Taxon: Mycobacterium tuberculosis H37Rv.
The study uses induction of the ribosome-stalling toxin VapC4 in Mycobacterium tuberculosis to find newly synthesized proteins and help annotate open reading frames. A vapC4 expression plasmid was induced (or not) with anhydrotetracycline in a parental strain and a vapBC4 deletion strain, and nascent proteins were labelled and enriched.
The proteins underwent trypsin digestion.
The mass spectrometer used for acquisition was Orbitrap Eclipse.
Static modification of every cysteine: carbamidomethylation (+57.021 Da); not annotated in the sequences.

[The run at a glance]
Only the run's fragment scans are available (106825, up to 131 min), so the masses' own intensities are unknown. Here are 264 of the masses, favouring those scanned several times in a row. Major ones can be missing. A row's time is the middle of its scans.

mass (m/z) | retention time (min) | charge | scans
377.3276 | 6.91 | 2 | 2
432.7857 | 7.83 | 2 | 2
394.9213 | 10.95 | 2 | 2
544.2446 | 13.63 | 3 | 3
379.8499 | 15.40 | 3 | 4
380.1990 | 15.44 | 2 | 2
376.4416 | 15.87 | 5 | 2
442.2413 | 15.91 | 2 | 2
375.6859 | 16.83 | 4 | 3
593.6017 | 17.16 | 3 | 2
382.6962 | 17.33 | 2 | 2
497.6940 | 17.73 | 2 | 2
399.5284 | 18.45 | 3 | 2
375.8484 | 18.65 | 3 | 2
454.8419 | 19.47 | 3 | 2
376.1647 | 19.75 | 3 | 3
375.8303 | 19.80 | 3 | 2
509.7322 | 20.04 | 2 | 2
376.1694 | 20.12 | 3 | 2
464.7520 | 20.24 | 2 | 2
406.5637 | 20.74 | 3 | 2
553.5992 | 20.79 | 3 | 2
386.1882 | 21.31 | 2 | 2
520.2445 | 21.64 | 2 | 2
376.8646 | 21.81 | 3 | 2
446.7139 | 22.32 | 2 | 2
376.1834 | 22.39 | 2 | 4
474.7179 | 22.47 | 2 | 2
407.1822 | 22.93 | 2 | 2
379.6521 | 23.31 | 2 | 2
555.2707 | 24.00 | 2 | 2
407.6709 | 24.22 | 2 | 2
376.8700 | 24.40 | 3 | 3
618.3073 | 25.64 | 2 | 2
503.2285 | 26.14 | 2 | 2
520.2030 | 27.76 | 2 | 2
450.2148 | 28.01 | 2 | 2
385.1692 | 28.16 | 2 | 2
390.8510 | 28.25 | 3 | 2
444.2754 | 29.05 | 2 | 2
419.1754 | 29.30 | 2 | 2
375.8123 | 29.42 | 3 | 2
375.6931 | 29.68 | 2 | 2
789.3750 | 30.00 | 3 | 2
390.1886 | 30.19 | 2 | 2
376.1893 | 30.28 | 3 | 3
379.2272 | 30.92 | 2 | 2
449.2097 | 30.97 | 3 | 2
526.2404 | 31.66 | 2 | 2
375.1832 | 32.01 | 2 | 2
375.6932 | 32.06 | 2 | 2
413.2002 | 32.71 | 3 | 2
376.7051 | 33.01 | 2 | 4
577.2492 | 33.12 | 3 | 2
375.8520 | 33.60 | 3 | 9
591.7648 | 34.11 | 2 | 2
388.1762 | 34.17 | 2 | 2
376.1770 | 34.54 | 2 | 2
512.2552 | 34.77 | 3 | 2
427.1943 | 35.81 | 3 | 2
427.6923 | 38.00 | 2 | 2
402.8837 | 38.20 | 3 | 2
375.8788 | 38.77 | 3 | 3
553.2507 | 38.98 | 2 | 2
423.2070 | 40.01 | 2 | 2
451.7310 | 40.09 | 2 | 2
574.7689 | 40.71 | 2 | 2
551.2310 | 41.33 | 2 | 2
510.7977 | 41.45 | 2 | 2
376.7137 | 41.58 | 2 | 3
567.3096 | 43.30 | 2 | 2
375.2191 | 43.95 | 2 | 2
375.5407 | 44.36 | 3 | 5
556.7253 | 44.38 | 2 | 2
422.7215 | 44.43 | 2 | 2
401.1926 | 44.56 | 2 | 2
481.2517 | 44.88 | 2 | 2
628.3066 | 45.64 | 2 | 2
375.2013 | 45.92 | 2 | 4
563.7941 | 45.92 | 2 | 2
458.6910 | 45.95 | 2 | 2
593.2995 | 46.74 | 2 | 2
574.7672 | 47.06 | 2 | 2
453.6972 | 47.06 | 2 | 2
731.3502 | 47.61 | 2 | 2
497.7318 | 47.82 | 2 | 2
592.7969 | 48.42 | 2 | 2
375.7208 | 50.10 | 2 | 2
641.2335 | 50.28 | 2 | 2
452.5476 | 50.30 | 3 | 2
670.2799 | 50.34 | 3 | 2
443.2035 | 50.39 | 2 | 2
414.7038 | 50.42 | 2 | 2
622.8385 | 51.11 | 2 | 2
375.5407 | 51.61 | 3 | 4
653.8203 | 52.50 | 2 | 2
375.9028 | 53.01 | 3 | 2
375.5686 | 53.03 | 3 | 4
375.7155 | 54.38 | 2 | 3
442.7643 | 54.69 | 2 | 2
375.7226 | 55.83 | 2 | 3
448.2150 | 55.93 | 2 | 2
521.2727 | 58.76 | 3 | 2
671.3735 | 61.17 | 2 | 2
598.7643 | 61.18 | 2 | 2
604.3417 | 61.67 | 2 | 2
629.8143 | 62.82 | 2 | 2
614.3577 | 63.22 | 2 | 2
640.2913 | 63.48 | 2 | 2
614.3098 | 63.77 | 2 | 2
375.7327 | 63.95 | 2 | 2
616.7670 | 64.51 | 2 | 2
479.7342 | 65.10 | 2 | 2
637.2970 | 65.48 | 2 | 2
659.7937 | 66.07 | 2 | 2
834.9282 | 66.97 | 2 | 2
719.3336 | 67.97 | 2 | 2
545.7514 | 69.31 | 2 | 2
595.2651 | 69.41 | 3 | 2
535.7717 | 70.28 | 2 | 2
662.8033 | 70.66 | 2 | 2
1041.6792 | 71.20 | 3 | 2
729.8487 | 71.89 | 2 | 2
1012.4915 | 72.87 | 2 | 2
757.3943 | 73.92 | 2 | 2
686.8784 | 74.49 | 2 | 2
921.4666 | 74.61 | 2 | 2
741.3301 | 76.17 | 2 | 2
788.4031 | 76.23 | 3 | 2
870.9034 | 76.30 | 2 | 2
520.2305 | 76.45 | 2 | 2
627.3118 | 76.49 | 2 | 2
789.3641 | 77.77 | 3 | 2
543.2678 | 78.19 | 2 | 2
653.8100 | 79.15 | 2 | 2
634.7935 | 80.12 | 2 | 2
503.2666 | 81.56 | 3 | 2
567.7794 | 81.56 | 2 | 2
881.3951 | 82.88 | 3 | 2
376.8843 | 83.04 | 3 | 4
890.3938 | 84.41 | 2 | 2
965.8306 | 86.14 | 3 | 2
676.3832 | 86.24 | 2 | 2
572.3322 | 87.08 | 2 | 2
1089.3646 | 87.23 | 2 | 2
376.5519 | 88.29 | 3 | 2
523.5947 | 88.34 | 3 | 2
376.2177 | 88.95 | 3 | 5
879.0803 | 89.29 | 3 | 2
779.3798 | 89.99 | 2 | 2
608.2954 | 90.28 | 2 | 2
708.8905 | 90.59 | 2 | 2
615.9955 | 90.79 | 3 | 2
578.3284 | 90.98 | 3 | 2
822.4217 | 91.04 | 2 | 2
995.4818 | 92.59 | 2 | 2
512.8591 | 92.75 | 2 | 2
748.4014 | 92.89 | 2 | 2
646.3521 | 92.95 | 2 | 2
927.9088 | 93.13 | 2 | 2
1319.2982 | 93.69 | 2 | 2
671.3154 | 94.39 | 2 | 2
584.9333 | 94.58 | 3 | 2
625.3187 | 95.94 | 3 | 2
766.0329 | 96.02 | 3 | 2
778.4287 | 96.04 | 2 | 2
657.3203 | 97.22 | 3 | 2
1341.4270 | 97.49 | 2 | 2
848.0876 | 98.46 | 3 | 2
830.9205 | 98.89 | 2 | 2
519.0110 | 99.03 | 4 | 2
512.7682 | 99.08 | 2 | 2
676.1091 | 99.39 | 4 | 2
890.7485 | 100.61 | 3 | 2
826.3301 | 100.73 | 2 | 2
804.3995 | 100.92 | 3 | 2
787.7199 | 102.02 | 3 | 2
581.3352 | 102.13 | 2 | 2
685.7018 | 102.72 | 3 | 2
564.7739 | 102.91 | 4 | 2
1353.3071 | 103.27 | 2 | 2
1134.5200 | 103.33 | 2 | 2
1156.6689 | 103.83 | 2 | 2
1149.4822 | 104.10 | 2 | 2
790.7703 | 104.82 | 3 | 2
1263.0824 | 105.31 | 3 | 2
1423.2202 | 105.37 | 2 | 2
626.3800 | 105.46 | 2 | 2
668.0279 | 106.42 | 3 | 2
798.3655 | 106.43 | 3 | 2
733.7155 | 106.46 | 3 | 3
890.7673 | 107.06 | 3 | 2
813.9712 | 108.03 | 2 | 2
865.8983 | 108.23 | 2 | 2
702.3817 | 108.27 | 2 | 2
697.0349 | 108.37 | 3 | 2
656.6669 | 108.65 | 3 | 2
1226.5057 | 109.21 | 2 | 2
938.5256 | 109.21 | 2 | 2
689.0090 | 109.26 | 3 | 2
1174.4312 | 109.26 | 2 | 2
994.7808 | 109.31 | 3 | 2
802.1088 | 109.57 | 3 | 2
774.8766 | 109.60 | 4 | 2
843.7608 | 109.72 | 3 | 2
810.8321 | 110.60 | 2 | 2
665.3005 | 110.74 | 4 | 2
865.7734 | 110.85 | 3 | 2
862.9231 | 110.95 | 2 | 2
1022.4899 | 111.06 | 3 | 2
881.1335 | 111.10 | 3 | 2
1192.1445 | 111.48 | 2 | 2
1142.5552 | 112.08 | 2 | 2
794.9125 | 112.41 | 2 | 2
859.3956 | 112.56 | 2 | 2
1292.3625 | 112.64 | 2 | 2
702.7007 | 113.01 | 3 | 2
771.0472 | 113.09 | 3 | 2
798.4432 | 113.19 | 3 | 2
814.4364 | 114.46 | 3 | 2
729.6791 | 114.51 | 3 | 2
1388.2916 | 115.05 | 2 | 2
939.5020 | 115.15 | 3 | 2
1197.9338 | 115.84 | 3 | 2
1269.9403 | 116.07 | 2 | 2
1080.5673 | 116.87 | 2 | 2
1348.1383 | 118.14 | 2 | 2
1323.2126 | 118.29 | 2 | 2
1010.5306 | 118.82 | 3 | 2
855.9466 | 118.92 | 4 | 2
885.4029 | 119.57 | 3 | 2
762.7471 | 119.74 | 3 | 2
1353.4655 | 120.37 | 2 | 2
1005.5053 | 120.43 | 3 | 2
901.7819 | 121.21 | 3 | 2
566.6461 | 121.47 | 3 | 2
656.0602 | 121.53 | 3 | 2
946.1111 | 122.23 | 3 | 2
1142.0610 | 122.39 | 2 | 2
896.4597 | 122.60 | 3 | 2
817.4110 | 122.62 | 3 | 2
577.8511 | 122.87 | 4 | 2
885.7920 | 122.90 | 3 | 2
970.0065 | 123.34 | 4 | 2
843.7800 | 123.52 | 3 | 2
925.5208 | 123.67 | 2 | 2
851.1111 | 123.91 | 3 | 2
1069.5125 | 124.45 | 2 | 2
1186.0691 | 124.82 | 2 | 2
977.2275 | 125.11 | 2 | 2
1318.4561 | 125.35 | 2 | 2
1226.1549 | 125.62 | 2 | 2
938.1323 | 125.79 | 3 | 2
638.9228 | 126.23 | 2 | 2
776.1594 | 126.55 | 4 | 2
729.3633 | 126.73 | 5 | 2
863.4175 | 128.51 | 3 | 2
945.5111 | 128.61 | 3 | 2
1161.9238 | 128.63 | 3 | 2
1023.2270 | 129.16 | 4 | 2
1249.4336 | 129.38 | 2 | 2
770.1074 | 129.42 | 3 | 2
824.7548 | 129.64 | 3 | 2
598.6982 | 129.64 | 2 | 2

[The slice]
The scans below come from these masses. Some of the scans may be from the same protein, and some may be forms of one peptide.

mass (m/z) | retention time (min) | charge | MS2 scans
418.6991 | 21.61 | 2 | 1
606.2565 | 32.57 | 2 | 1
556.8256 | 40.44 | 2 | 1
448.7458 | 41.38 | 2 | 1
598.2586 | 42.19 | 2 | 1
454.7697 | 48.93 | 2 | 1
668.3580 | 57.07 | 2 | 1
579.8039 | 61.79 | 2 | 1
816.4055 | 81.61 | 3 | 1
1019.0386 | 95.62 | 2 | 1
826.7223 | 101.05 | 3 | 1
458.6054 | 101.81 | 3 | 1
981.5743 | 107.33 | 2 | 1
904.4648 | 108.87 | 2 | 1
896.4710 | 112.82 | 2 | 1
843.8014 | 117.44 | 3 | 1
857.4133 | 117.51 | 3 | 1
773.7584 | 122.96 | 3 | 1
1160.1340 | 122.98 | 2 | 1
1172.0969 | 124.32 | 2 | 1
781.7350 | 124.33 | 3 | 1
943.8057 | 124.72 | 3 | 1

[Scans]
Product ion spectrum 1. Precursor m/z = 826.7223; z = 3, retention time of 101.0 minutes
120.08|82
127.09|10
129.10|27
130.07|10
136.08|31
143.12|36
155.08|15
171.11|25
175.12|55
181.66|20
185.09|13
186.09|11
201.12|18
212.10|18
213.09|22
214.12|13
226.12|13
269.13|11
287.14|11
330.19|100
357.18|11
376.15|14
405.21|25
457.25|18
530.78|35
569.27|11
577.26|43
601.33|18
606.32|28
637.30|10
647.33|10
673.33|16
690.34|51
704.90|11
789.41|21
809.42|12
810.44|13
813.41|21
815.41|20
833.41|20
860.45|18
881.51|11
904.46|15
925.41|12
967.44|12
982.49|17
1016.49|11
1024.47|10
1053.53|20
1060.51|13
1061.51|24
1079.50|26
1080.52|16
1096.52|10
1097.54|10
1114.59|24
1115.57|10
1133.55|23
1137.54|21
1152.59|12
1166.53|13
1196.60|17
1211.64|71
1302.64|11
Identified fragments:
175.12	y1 +R
405.21	y3 +TE
577.26	y5 +GD
690.34	y6 +I
789.41	y7 +V
860.45	y8 +A
1133.55	y11 +GTD
1096.52	y21^2
287.14	b3 +TGQ
925.41	b9
1024.47	b10 +V
269.13	b3-H2O
120.08	imm. F
136.08	imm. Y
Call: TGQGYAEFAVSSFGTDAVIGDTER
Match confidence: 90%

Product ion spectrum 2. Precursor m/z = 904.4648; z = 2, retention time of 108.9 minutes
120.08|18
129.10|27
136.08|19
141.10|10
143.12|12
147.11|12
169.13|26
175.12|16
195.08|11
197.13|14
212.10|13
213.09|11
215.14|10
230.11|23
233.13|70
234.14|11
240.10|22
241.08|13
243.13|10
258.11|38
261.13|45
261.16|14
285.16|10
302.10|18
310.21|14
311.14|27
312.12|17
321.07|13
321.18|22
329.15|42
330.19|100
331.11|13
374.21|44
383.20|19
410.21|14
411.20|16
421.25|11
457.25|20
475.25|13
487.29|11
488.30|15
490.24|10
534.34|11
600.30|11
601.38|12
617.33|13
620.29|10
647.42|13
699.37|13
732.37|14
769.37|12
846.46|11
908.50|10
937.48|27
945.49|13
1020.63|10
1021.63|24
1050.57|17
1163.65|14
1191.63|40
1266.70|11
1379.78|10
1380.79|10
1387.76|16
Identified fragments:
147.11	y1 +K
261.16	y2 +N
617.33	y6
261.13	b2 +M(ox)I
374.21	b3 +L
475.25	b4 +T
1191.63	b12
129.10	y1-H2O
600.30	y6-NH3
197.13	b2-CH4SO
310.21	b3-CH4SO
457.25	b4-H2O
732.37	b7-H2O
233.13	a2
212.10	int(TGA-H2O)
230.11	int(TGA)
258.11	int(ADA)
285.16	int(AAAA)
329.15	int(VDN)
120.08	imm. F
Call: M(ox)ILTGAFLADAAAAVDNK
Match confidence: 90%

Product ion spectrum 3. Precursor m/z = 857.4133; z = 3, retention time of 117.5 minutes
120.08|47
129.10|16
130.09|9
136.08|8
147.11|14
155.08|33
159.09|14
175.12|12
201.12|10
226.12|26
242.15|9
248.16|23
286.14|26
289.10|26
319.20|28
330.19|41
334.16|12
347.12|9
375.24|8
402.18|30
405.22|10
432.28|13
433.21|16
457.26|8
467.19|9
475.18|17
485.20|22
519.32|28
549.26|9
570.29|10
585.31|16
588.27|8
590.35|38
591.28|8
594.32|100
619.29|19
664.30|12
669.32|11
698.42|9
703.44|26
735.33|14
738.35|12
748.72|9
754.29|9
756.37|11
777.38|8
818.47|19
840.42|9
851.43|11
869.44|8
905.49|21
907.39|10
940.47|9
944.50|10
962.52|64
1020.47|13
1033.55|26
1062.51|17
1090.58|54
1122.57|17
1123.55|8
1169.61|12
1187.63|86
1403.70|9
Identified fragments:
147.11	y1 +K
248.16	y2 +T
319.20	y3 +A
432.28	y4 +L
519.32	y5 +S
590.35	y6 +A
703.44	y7 +L
818.47	y8 +D
905.49	y9 +S
962.52	y10 +G
1033.55	y11 +A
1090.58	y12 +G
1187.63	y13 +P
594.32	y13^2
1403.70	y15 +SE
286.14	b3 +GDI
433.21	b4 +F
619.29	b5 +W
907.39	b7 +CQ
1020.47	b8 +L
129.10	y1-H2O
130.09	y1-NH3
944.50	y10-H2O
585.31	y13-H2O^2
405.22	a4
155.08	int(PG)
201.12	int(SL)
226.12	int(PGA)
242.15	int(QL)
289.10	int(CQ)
334.16	int(FW)
347.12	int(WC)
402.18	int(CQL)
475.18	int(WCQ)
485.20	int(PGAGSD)
588.27	int(WCQL)
120.08	imm. F
159.09	imm. W
Call: GDIFWCQLFSEPGAGSDLASLATK
Match confidence: 99%

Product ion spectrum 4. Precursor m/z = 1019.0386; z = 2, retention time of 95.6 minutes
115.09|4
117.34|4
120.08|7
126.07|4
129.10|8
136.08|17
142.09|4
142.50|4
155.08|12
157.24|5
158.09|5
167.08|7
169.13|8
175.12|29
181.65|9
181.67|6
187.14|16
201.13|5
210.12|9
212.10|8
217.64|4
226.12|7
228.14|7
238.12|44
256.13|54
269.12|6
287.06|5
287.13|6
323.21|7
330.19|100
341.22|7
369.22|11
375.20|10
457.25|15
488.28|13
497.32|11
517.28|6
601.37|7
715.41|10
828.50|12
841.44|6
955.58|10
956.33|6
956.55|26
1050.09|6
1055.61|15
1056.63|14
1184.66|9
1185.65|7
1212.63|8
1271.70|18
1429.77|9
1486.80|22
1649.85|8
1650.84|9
Identified fragments:
175.12	y1 +R
375.20	y3 +AE
488.28	y4 +I
601.37	y5 +I
715.41	y6 +N
828.50	y7 +L
956.55	y8 +Q
1055.61	y9 +V
1184.66	y10 +E
1271.70	y11 +S
1429.77	y13 +GT
1486.80	y14 +G
1649.85	y15 +Y
158.09	y1-NH3
287.13	y2-NH3
155.08	b2-H2O
256.13	b3-H2O
369.22	b4-H2O
228.14	int(VQ)
341.22	int(VQL)
136.08	imm. Y
1650.84	y15 iso1
Call: ATTIYGGTSEVQLNIIAER at M+1
Match confidence: 99%

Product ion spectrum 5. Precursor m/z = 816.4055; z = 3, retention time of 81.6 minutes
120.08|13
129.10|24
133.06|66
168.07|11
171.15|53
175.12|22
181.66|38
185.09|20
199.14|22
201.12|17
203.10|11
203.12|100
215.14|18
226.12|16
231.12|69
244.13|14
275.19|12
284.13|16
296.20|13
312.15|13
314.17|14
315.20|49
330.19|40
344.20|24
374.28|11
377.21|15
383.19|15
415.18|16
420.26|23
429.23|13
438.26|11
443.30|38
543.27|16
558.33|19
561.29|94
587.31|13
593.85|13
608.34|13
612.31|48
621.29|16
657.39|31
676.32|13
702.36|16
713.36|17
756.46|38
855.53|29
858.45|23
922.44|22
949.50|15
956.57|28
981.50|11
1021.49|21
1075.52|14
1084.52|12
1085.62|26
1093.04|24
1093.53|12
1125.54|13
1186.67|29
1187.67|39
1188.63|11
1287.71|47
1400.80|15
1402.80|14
Identified fragments:
377.21	y3 +TEK
561.29	y5 +PS
676.32	y6 +D
981.50	y18^2
199.14	b2 +VV
314.17	b3 +D
587.31	b6 +TAT
129.10	y1-H2O
543.27	y5-H2O
922.44	y17-NH3^2
171.15	a2
Call: VVDTATTAGM(ox)RPVDIDLDPSTEK
Match confidence: 90%
Probably mixed in: MVLTTETVVVDKPAK, charge 2, m/z 815.96; its peaks: b2 231.12, y3 315.20, y4 443.30, y5 558.33, y8 855.53, b11 1188.63

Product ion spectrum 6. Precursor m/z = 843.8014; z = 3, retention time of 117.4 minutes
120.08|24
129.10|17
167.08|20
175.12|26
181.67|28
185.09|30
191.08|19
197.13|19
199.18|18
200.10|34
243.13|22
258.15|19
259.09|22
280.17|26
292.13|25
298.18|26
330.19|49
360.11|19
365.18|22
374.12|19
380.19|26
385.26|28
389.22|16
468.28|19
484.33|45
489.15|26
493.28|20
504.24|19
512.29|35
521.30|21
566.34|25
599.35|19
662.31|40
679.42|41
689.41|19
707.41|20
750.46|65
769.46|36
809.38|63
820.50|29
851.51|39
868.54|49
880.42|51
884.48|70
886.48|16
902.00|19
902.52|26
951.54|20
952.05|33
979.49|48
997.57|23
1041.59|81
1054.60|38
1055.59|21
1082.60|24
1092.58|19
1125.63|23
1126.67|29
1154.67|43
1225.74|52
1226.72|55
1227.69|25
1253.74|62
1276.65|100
Identified fragments:
389.22	y3 +NQK
504.24	y4 +D
662.31	y6 +GT
809.38	y7 +F
880.42	y8 +A
979.49	y9 +V
1092.58	y10 +I
1276.65	y12 +PS
566.34	b5
679.42	b6 +I
750.46	b7 +A
851.51	b8 +T
1041.59	b9 +W(kyn)
521.30	b9^2
1154.67	b10 +I
1253.74	b11 +V
129.10	y1-H2O
258.15	y2-NH3
512.29	b9-H2O^2
1225.74	a11
280.17	int(PSI-H2O)
298.18	int(PSI)
468.28	int(PSIVA)
120.08	imm. F
Call: RPQIAIATW(kyn)IVPSIVAFGTDNQK
Match confidence: 90%

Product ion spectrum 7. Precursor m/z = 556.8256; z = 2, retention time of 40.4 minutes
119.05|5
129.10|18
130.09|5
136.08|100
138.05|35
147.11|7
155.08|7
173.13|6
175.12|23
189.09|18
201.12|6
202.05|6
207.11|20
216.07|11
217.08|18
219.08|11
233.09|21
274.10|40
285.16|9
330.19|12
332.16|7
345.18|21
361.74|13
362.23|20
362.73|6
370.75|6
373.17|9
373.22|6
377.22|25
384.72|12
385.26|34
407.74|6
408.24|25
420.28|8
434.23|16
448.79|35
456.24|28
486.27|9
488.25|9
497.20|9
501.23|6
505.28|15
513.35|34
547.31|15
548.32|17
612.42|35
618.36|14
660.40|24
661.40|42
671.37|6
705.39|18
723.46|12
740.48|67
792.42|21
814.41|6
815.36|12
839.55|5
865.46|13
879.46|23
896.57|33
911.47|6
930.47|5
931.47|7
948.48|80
Identified fragments:
175.12	y1 +R
385.26	y3 +PL
513.35	y4 +K
612.42	y5 +V
740.48	y6 +Q
370.75	y6^2
839.55	y7 +V
420.28	y7^2
896.57	y8 +G
448.79	y8^2
217.08	b2 +SE
274.10	b3 +G
373.17	b4 +V
501.23	b5 +Q
723.46	y6-NH3
362.23	y6-NH3^2
189.09	a2
345.18	a4
548.32	parent-NH3^2
285.16	int(GVQ)
Call: SEGVQVKPLR
Match confidence: 99%

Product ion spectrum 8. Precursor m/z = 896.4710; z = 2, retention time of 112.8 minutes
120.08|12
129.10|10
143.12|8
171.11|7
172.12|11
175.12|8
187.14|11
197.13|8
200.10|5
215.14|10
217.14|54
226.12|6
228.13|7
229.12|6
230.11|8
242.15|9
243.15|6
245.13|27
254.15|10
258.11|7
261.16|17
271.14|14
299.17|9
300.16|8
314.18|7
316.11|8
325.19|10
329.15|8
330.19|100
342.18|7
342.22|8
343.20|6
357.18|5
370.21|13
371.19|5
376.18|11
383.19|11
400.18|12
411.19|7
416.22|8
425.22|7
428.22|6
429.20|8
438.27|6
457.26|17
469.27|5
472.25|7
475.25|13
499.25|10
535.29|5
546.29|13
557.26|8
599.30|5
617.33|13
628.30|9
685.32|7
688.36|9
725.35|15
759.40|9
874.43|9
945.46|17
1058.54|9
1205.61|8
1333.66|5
Against scan 2, the neutral mass is about 15.99 Da lighter. Recurring here: that scan's y2 and y6. Moved by the same mass: scan 2's b2 to 245.13.
Identified fragments:
261.16	y2 +NK
376.18	y3 +D
475.25	y4 +V
546.29	y5 +A
617.33	y6 +A
688.36	y7 +A
759.40	y8 +A
874.43	y9 +D
945.46	y10 +A
1058.54	y11 +L
1205.61	y12 +F
1333.66	y14 +GA
245.13	b2 +MI
129.10	y1-H2O
243.15	y2-H2O
429.20	y9-NH3^2
217.14	a2
230.11	int(TGA)
242.15	int(AAV)
258.11	int(ADA)
300.16	int(LAD)
329.15	int(VDN)
343.20	int(LTGA)
357.18	int(AAVD)
371.19	int(LADA)
400.18	int(AVDN)
120.08	imm. F
Call: MILTGAFLADAAAAVDNK
Match confidence: 99%

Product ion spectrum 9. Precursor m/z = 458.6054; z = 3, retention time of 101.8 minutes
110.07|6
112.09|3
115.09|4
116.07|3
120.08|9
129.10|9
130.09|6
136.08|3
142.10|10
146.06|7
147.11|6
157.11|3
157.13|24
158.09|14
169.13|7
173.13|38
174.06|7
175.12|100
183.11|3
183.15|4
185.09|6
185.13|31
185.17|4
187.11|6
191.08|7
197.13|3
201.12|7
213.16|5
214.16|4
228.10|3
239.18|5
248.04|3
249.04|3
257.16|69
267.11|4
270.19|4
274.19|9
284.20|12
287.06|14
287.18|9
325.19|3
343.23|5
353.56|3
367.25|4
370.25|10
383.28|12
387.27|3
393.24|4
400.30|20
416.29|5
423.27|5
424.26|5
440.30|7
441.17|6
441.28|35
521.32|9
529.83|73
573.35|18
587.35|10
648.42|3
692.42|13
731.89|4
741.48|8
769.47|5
Identified fragments:
175.12	y1 +R
274.19	y2 +V
692.42	y6
529.83	y9^2 +PLR
353.56	y9^3
587.35	y10^2 +D
201.12	b2 +SL
157.11	y1-H2O
158.09	y1-NH3
257.16	y2-NH3
521.32	y9-NH3^2
183.11	b2-H2O
173.13	a2
157.13	int(IA-CO)
185.13	int(IA)
270.19	int(LR)
367.25	int(PLR)
648.42	int(PLRPIA)
110.07	imm. H
112.09	imm. R-NH3
Call: SLDPLRPIAHVR
Match confidence: 90%

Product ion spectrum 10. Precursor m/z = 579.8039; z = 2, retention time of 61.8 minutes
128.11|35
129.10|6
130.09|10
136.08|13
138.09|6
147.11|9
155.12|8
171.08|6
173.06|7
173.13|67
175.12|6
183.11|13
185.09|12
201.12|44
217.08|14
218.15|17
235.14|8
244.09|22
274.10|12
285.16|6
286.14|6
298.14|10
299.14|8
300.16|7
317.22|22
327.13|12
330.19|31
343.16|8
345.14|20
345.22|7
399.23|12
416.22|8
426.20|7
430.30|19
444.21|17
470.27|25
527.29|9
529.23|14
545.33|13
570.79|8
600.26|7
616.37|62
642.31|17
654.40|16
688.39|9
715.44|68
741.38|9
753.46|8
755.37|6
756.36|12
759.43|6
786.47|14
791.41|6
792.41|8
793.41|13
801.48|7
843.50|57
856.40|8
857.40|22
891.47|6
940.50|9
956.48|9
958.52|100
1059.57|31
Identified fragments:
147.11	y1 +K
317.22	y3 +AV
688.39	y6 +EIE
801.48	y7 +L
600.26	b5
129.10	y1-H2O
130.09	y1-NH3
570.79	parent-H2O^2
Call: NDQLEIEAVK
Match confidence: 90%
Probably mixed in: VTDGAVADIVAK, charge 2, m/z 579.82; its peaks: b2 201.12, y2 218.15, y4 430.30, b5 444.21, y5 545.33, y6 616.37, y7 715.44, y8 786.47, y9 843.50, y10 958.52, y11 1059.57

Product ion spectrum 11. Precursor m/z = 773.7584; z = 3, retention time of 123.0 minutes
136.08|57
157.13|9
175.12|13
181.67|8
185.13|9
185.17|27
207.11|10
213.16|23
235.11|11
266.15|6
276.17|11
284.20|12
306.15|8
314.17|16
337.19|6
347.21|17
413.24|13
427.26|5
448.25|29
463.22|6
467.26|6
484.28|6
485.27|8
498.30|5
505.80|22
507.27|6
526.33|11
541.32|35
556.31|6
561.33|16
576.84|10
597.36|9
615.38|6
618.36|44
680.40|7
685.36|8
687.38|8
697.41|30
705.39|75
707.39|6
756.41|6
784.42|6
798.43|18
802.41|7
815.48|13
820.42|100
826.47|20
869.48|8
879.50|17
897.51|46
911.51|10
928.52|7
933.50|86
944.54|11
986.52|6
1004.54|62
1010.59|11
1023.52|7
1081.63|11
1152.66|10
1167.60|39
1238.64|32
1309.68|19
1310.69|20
Identified fragments:
175.12	y1 +R
276.17	y2 +T
347.21	y3 +A
448.25	y4 +T
561.33	y5 +L
618.36	y6 +G
705.39	y7 +S
820.42	y8 +D
933.50	y9 +L
1004.54	y10 +A
1167.60	y11 +Y
1238.64	y12 +A
1309.68	y13 +A
213.16	b2 +VL
284.20	b3 +A
413.24	b4 +E
526.33	b5 +L
597.36	b6 +A
826.47	b9 +TGA
897.51	b10 +A
1010.59	b11 +I
1081.63	b12 +A
1152.66	b13 +A
687.38	y7-H2O
802.41	y8-H2O
986.52	y10-H2O
680.40	b7-H2O
879.50	b10-H2O
185.17	a2
157.13	int(LA-CO)
185.13	int(LA)
207.11	int(AY-CO)
235.11	int(AY)
306.15	int(AAY)
314.17	int(LAE)
427.26	int(LAEL)
463.22	int(YALD)
136.08	imm. Y
1310.69	y13 iso1
Call: VLAELATGAAIAAYALDSGLTATR
Match confidence: 99%

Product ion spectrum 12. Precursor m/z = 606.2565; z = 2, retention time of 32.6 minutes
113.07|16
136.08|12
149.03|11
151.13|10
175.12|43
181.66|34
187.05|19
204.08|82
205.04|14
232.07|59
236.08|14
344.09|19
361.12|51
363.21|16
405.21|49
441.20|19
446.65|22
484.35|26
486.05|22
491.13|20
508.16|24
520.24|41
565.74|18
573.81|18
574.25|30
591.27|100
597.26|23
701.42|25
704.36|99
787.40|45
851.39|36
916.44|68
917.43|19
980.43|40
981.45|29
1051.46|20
Identified fragments:
175.12	y1 +R
405.21	y3 +TE
520.24	y4 +D
591.27	y5 +A
704.36	y6 +I
851.39	y7 +M(ox)
980.43	y8 +E
1051.46	y9 +A
232.07	b2 +CA
361.12	b3 +E
508.16	b4 +M(ox)
574.25	y5-NH3
916.44	y8-CH4SO
204.08	a2
597.26	parent-H2O^2
Call: CAEM(ox)IADTER
Match confidence: 99%

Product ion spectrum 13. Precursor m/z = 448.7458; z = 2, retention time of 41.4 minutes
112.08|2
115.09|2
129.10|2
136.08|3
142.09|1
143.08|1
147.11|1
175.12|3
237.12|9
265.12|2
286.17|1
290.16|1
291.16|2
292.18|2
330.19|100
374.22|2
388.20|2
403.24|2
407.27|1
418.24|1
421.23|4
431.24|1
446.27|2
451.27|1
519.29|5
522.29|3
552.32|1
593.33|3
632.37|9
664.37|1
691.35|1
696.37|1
Identified fragments:
175.12	y1 +R
418.24	y4 +SGV
519.29	y5 +T
632.37	y6 +I
265.12	b2 +TY
237.12	a2
136.08	imm. Y
Call: TYITSGVR
Match confidence: 99%

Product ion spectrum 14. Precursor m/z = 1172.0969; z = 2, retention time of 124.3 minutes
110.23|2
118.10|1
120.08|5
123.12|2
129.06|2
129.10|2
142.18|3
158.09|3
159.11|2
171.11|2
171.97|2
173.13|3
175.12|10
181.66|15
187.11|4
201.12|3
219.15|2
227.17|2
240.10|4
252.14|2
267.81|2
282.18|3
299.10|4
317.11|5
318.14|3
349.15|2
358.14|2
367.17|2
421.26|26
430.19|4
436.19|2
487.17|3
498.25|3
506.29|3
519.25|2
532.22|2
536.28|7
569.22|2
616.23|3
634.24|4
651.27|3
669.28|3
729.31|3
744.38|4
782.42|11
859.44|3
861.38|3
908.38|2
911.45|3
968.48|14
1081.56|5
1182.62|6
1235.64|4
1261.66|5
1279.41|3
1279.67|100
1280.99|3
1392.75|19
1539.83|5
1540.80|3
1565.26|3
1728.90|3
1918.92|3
Identified fragments:
175.12	y1 +R
421.26	y3 +FV
536.28	y4 +D
782.42	y6 +FV
911.45	y7 +E
968.48	y8 +G
1081.56	y9 +L
1182.62	y10 +T
1279.67	y11 +P
1392.75	y12 +L
1539.83	y13 +F
187.11	b2 +VS
158.09	y1-NH3
519.25	y4-NH3
1261.66	y11-H2O
282.18	b3-H2O
159.11	a2
171.11	int(IG)
173.13	int(SI-CO)
201.12	int(SI)
317.11	int(GGSD)
498.25	int(PTLGE)
120.08	imm. F
Call: VSIGGSDSTFLPTLGEFVDFVR
Match confidence: 99%

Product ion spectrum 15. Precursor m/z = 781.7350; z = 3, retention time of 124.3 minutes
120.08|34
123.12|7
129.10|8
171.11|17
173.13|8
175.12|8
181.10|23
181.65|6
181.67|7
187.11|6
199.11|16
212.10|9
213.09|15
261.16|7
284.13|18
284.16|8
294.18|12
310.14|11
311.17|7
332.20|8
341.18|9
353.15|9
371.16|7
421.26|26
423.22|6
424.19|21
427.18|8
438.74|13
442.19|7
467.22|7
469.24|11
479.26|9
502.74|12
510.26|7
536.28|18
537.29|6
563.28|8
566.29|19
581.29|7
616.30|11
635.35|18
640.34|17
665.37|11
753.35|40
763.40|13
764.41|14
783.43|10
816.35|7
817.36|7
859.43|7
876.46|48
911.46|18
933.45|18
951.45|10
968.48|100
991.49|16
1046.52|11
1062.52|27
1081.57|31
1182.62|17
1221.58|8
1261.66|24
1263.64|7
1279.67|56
The same neutral mass as scan 14, at another charge and at about the same time. Recurring here: scan 14's y1, y3, y4, y7, y8, y9, y10 and y11.
Identified fragments:
175.12	y1 +R
421.26	y3 +FV
536.28	y4 +D
635.35	y5 +V
911.46	y7 +EF
968.48	y8 +G
1081.57	y9 +L
1182.62	y10 +T
1279.67	y11 +P
640.34	y11^2
187.11	b2 +VS
616.30	b7
951.45	b10 +STF
764.41	y6-H2O
1261.66	y11-H2O
933.45	b10-H2O
1046.52	b11-H2O
171.11	int(IG)
181.10	int(PT-H2O)
199.11	int(PT)
120.08	imm. F
Call: VSIGGSDSTFLPTLGEFVDFVR
Match confidence: 98%
Probably mixed in: DPASAPDVPTAAQLTSLLNSLADPNVSFANK, charge 4, m/z 781.90; its peaks: b2 213.09, y2 261.16, b3 284.13, y3 332.20, b4 371.16, b5 442.19, y4 479.26, y5 566.29, y6 665.37, b8 753.35, y8 876.46, y9 991.49, y10 1062.52, b13 1221.58

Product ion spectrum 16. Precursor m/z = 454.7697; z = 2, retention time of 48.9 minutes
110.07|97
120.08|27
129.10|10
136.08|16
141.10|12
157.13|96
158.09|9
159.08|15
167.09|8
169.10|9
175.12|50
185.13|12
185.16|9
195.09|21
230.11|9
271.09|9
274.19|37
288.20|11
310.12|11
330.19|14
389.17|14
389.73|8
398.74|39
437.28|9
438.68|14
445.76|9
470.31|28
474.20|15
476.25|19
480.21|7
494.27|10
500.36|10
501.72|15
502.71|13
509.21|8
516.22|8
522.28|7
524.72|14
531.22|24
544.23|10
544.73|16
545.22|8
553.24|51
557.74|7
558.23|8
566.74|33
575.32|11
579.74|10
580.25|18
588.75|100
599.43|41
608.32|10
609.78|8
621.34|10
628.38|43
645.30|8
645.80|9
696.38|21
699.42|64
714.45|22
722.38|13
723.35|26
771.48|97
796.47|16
Identified fragments:
175.12	y1 +R
288.20	y2 +I
500.36	y4 +LV
599.43	y5 +V
714.45	y6 +D
771.48	y7 +G
195.09	b2 +HG
310.12	b3 +D
621.34	b6 +VLV
158.09	y1-NH3
167.09	a2
445.76	parent-H2O^2
110.07	imm. H
Call: HGDVLVIR
Match confidence: 99%
Probably mixed in: LPAGTPVVR, charge 2, m/z 455.28; its peaks: y2 274.19, y4 470.31, y6 628.38, y7 699.42, y8 796.47

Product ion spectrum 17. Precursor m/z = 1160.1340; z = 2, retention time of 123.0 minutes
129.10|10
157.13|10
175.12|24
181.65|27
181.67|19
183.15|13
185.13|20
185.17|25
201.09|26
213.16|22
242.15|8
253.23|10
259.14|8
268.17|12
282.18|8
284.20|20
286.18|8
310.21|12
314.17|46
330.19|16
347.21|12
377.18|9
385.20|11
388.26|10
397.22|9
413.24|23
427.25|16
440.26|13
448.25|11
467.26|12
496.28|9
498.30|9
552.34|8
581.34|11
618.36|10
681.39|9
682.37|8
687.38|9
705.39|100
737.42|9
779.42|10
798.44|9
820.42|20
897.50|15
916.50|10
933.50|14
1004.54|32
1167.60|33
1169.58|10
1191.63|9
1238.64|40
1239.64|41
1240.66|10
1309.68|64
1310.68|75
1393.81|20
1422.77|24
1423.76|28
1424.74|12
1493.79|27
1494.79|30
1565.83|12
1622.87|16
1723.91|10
Same neutral mass as scan 11, in a different charge state and at about the same time. Recurring here: scan 11's y6, y7, y8, y9, y10, y11, y12 and y13.
Identified fragments:
175.12	y1 +R
347.21	y3 +AT
448.25	y4 +T
618.36	y6 +GL
705.39	y7 +S
820.42	y8 +D
933.50	y9 +L
1004.54	y10 +A
1167.60	y11 +Y
1238.64	y12 +A
1309.68	y13 +A
1422.77	y14 +I
1493.79	y15 +A
213.16	b2 +VL
284.20	b3 +A
413.24	b4 +E
897.50	b10
259.14	y2-NH3
687.38	y7-H2O
737.42	b8-H2O
185.17	a2
157.13	int(LA-CO)
185.13	int(LA)
201.09	int(AE)
268.17	int(LAT-H2O)
286.18	int(LAT)
314.17	int(LAE)
377.18	int(AAYA)
427.25	int(LAEL)
1239.64	y12 iso1
1310.68	y13 iso1
1494.79	y15 iso1
Call: VLAELATGAAIAAYALDSGLTATR
Match confidence: 99%

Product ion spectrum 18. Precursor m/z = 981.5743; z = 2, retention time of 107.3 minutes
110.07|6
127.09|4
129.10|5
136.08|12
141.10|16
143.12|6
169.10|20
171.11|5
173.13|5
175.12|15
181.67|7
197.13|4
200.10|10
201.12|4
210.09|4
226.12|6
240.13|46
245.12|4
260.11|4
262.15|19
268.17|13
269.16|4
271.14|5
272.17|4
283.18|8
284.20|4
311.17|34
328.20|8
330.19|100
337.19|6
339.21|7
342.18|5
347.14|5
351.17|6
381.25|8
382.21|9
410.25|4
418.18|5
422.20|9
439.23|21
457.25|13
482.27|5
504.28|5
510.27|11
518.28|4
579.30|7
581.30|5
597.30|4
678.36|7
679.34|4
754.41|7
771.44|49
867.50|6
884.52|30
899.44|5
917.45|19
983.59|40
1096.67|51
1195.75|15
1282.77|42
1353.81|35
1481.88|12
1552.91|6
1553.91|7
Identified fragments:
175.12	y1 +R
262.15	y2 +S
504.28	y4 +IE
771.44	y7 +PVA
884.52	y8 +L
983.59	y9 +V
1096.67	y10 +L
1195.75	y11 +V
1282.77	y12 +S
1353.81	y13 +A
1481.88	y14 +Q
1552.91	y15 +A
171.11	b2 +AV
268.17	b3 +P
339.21	b4 +A
245.12	y2-NH3
754.41	y7-NH3
867.50	y8-NH3
143.12	a2
141.10	int(PA-CO)
169.10	int(PA)
197.13	int(VP)
200.10	int(AQ)
240.13	int(PAA)
271.14	int(AAQ)
284.20	int(VAI)
311.17	int(PAAA)
342.18	int(AAAQ)
381.25	int(LPVA)
439.23	int(PAAAQ)
1553.91	y15 iso1
Call: AVPAAAQASVLVLPVAIESR
Match confidence: 99%

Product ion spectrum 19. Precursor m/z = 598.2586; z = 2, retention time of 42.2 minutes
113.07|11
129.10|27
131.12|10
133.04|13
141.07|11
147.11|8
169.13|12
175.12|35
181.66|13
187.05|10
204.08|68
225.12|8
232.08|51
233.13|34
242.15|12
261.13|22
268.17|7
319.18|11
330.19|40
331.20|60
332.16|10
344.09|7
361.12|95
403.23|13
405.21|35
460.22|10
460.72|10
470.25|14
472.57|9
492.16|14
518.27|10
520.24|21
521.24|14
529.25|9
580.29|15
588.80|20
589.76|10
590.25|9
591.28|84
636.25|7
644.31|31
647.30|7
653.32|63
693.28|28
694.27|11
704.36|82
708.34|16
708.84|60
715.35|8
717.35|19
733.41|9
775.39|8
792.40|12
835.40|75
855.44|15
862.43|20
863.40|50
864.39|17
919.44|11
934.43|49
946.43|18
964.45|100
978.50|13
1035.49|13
Compared with scan 12, this peptide measures about 16.00 Da lighter. The peaks in common include scan 12's b2, b3, y1, y3, y4, y5 and y6. Shifted by that mass: scan 12's b4 to 492.16, y7 to 835.40, y8 to 964.45.
Identified fragments:
175.12	y1 +R
405.21	y3 +TE
520.24	y4 +D
591.28	y5 +A
704.36	y6 +I
835.40	y7 +M
964.45	y8 +E
1035.49	y9 +A
232.08	b2 +CA
361.12	b3 +E
492.16	b4 +M
946.43	y8-H2O
133.04	a1
204.08	a2
Call: CAEMIADTER
Match confidence: 99%

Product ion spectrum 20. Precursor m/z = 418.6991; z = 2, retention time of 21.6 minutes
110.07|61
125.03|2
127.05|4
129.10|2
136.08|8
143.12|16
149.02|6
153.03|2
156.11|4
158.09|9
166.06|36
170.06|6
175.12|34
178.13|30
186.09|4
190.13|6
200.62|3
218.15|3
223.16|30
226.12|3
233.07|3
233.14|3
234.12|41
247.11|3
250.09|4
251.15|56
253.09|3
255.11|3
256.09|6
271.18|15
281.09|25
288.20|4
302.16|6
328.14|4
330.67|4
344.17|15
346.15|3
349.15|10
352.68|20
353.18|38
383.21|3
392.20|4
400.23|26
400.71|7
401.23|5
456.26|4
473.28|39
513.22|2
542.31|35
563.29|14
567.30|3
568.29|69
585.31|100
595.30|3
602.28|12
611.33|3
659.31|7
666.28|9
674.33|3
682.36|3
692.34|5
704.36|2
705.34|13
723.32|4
Identified fragments:
175.12	y1 +R
400.23	y3 +PQ
563.29	y4 +Y
692.34	y5 +E
158.09	y1-NH3
383.21	y3-NH3
674.33	y5-H2O
127.05	b2-H2O
256.09	b3-H2O
136.08	imm. Y
Call: GSEYPQR
Match confidence: 90%

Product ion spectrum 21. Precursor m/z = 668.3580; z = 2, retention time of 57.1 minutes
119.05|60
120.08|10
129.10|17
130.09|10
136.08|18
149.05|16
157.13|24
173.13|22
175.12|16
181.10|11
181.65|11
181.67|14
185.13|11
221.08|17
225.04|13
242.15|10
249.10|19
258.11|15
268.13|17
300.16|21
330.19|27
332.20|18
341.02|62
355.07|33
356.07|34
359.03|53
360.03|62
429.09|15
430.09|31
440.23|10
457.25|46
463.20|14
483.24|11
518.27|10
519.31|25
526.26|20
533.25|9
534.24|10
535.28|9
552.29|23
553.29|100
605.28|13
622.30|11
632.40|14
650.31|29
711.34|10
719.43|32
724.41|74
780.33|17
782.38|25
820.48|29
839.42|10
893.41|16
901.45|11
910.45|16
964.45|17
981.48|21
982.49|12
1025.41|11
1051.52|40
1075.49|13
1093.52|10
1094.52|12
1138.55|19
Identified fragments:
175.12	y1 +R
711.34	y6
782.38	y7 +A
910.45	y8 +Q
981.48	y9 +A
893.41	y8-NH3
964.45	y9-NH3
136.08	imm. Y
Call: IGLAAQAYSSAQR
Match confidence: 90%

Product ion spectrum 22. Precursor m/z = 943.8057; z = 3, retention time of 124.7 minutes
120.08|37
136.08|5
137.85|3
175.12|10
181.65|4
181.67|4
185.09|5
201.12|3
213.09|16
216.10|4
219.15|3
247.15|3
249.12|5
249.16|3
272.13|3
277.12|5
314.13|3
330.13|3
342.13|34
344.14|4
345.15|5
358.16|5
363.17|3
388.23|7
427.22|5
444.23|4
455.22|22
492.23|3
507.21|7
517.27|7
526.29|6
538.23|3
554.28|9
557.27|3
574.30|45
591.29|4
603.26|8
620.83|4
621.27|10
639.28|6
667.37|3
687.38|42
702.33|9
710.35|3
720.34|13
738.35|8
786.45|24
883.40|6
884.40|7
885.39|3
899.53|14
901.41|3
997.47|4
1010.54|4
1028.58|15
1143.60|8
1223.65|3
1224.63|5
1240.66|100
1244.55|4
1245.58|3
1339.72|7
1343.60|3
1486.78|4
Identified fragments:
175.12	y1 +R
388.23	y3 +VN
517.27	y4 +E
574.30	y5 +G
687.38	y6 +L
786.45	y7 +V
899.53	y8 +L
1028.58	y9 +E
1143.60	y10 +D
1240.66	y11 +P
620.83	y11^2
1339.72	y12 +V
1486.78	y13 +F
277.12	b2 +EF
538.23	b4 +FN
639.28	b5 +T
738.35	b6 +V
901.41	b7 +Y
1244.55	b10 +LDD
1343.60	b11 +V
272.13	y2-NH3
557.27	y5-NH3
621.27	b5-H2O
720.34	b6-H2O
883.40	b7-H2O
997.47	b8-NH3
249.12	a2
710.35	a6
185.09	int(PD-CO)
201.12	int(TV)
213.09	int(PD)
216.10	int(NT)
219.15	int(VF-CO)
247.15	int(VF)
330.13	int(DDV)
342.13	int(PDE)
344.14	int(LDD)
345.15	int(FNT-H2O)
358.16	int(DEL)
363.17	int(FNT)
455.22	int(PDEL)
507.21	int(YLDD)
554.28	int(PDELV)
120.08	imm. F
136.08	imm. Y
884.40	b7-H2O iso1
Call: EFFNTVYLDDVFVPDELVLGEVNR
Match confidence: 99%

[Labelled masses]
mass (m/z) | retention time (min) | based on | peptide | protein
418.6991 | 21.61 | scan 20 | GSEYPQR | fadE6
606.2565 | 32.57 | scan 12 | CAEM(ox)IADTER | fadE6
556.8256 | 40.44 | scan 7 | SEGVQVKPLR | fadE6
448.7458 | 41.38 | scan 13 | TYITSGVR | fadE13
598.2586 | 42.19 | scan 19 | CAEMIADTER | fadE6
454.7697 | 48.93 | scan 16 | HGDVLVIR | fadE6
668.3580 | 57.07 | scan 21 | IGLAAQAYSSAQR | fadE13
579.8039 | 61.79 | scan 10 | NDQLEIEAVK | fadE6
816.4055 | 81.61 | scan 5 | VVDTATTAGM(ox)RPVDIDLDPSTEK | fadE6
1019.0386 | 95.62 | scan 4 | ATTIYGGTSEVQLNIIAER at M+1 | fadE6
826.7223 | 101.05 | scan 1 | TGQGYAEFAVSSFGTDAVIGDTER | fadE6
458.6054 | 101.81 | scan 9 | SLDPLRPIAHVR | fadE6
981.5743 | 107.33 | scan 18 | AVPAAAQASVLVLPVAIESR | fadE6
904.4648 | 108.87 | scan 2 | M(ox)ILTGAFLADAAAAVDNK | Conserved protein (O69714)
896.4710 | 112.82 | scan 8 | MILTGAFLADAAAAVDNK | Conserved protein (O69714)
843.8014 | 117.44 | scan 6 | RPQIAIATW(kyn)IVPSIVAFGTDNQK | fadE6
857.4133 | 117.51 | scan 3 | GDIFWCQLFSEPGAGSDLASLATK | fadE6
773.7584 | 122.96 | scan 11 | VLAELATGAAIAAYALDSGLTATR | fadE6
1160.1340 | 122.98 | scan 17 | VLAELATGAAIAAYALDSGLTATR | fadE6
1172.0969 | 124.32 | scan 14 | VSIGGSDSTFLPTLGEFVDFVR | fadE6
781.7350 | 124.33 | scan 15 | VSIGGSDSTFLPTLGEFVDFVR | fadE6
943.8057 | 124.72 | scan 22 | EFFNTVYLDDVFVPDELVLGEVNR | fadE6

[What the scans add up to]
- Scans 1, 3, 4, 5, 6, 7, 9, 10, 11, 12, 14, 15, 16, 17, 18, 19, 20 and 22: 15 peptides of Probable acyl-CoA dehydrogenase FadE6 (fadE6, P95228). These scans cover residues 106-137, 142-161, 169-190, 257-266, 342-371, 432-454, 464-487, 538-547, 553-576, 590-611, 668-691 and 705-723 of its 731 residues.
- Scans 13 and 21: 2 peptides of Probable acyl-CoA dehydrogenase FadE13 (fadE13, O86319). These scans cover residues 156-163 and 244-256 of its 382 residues.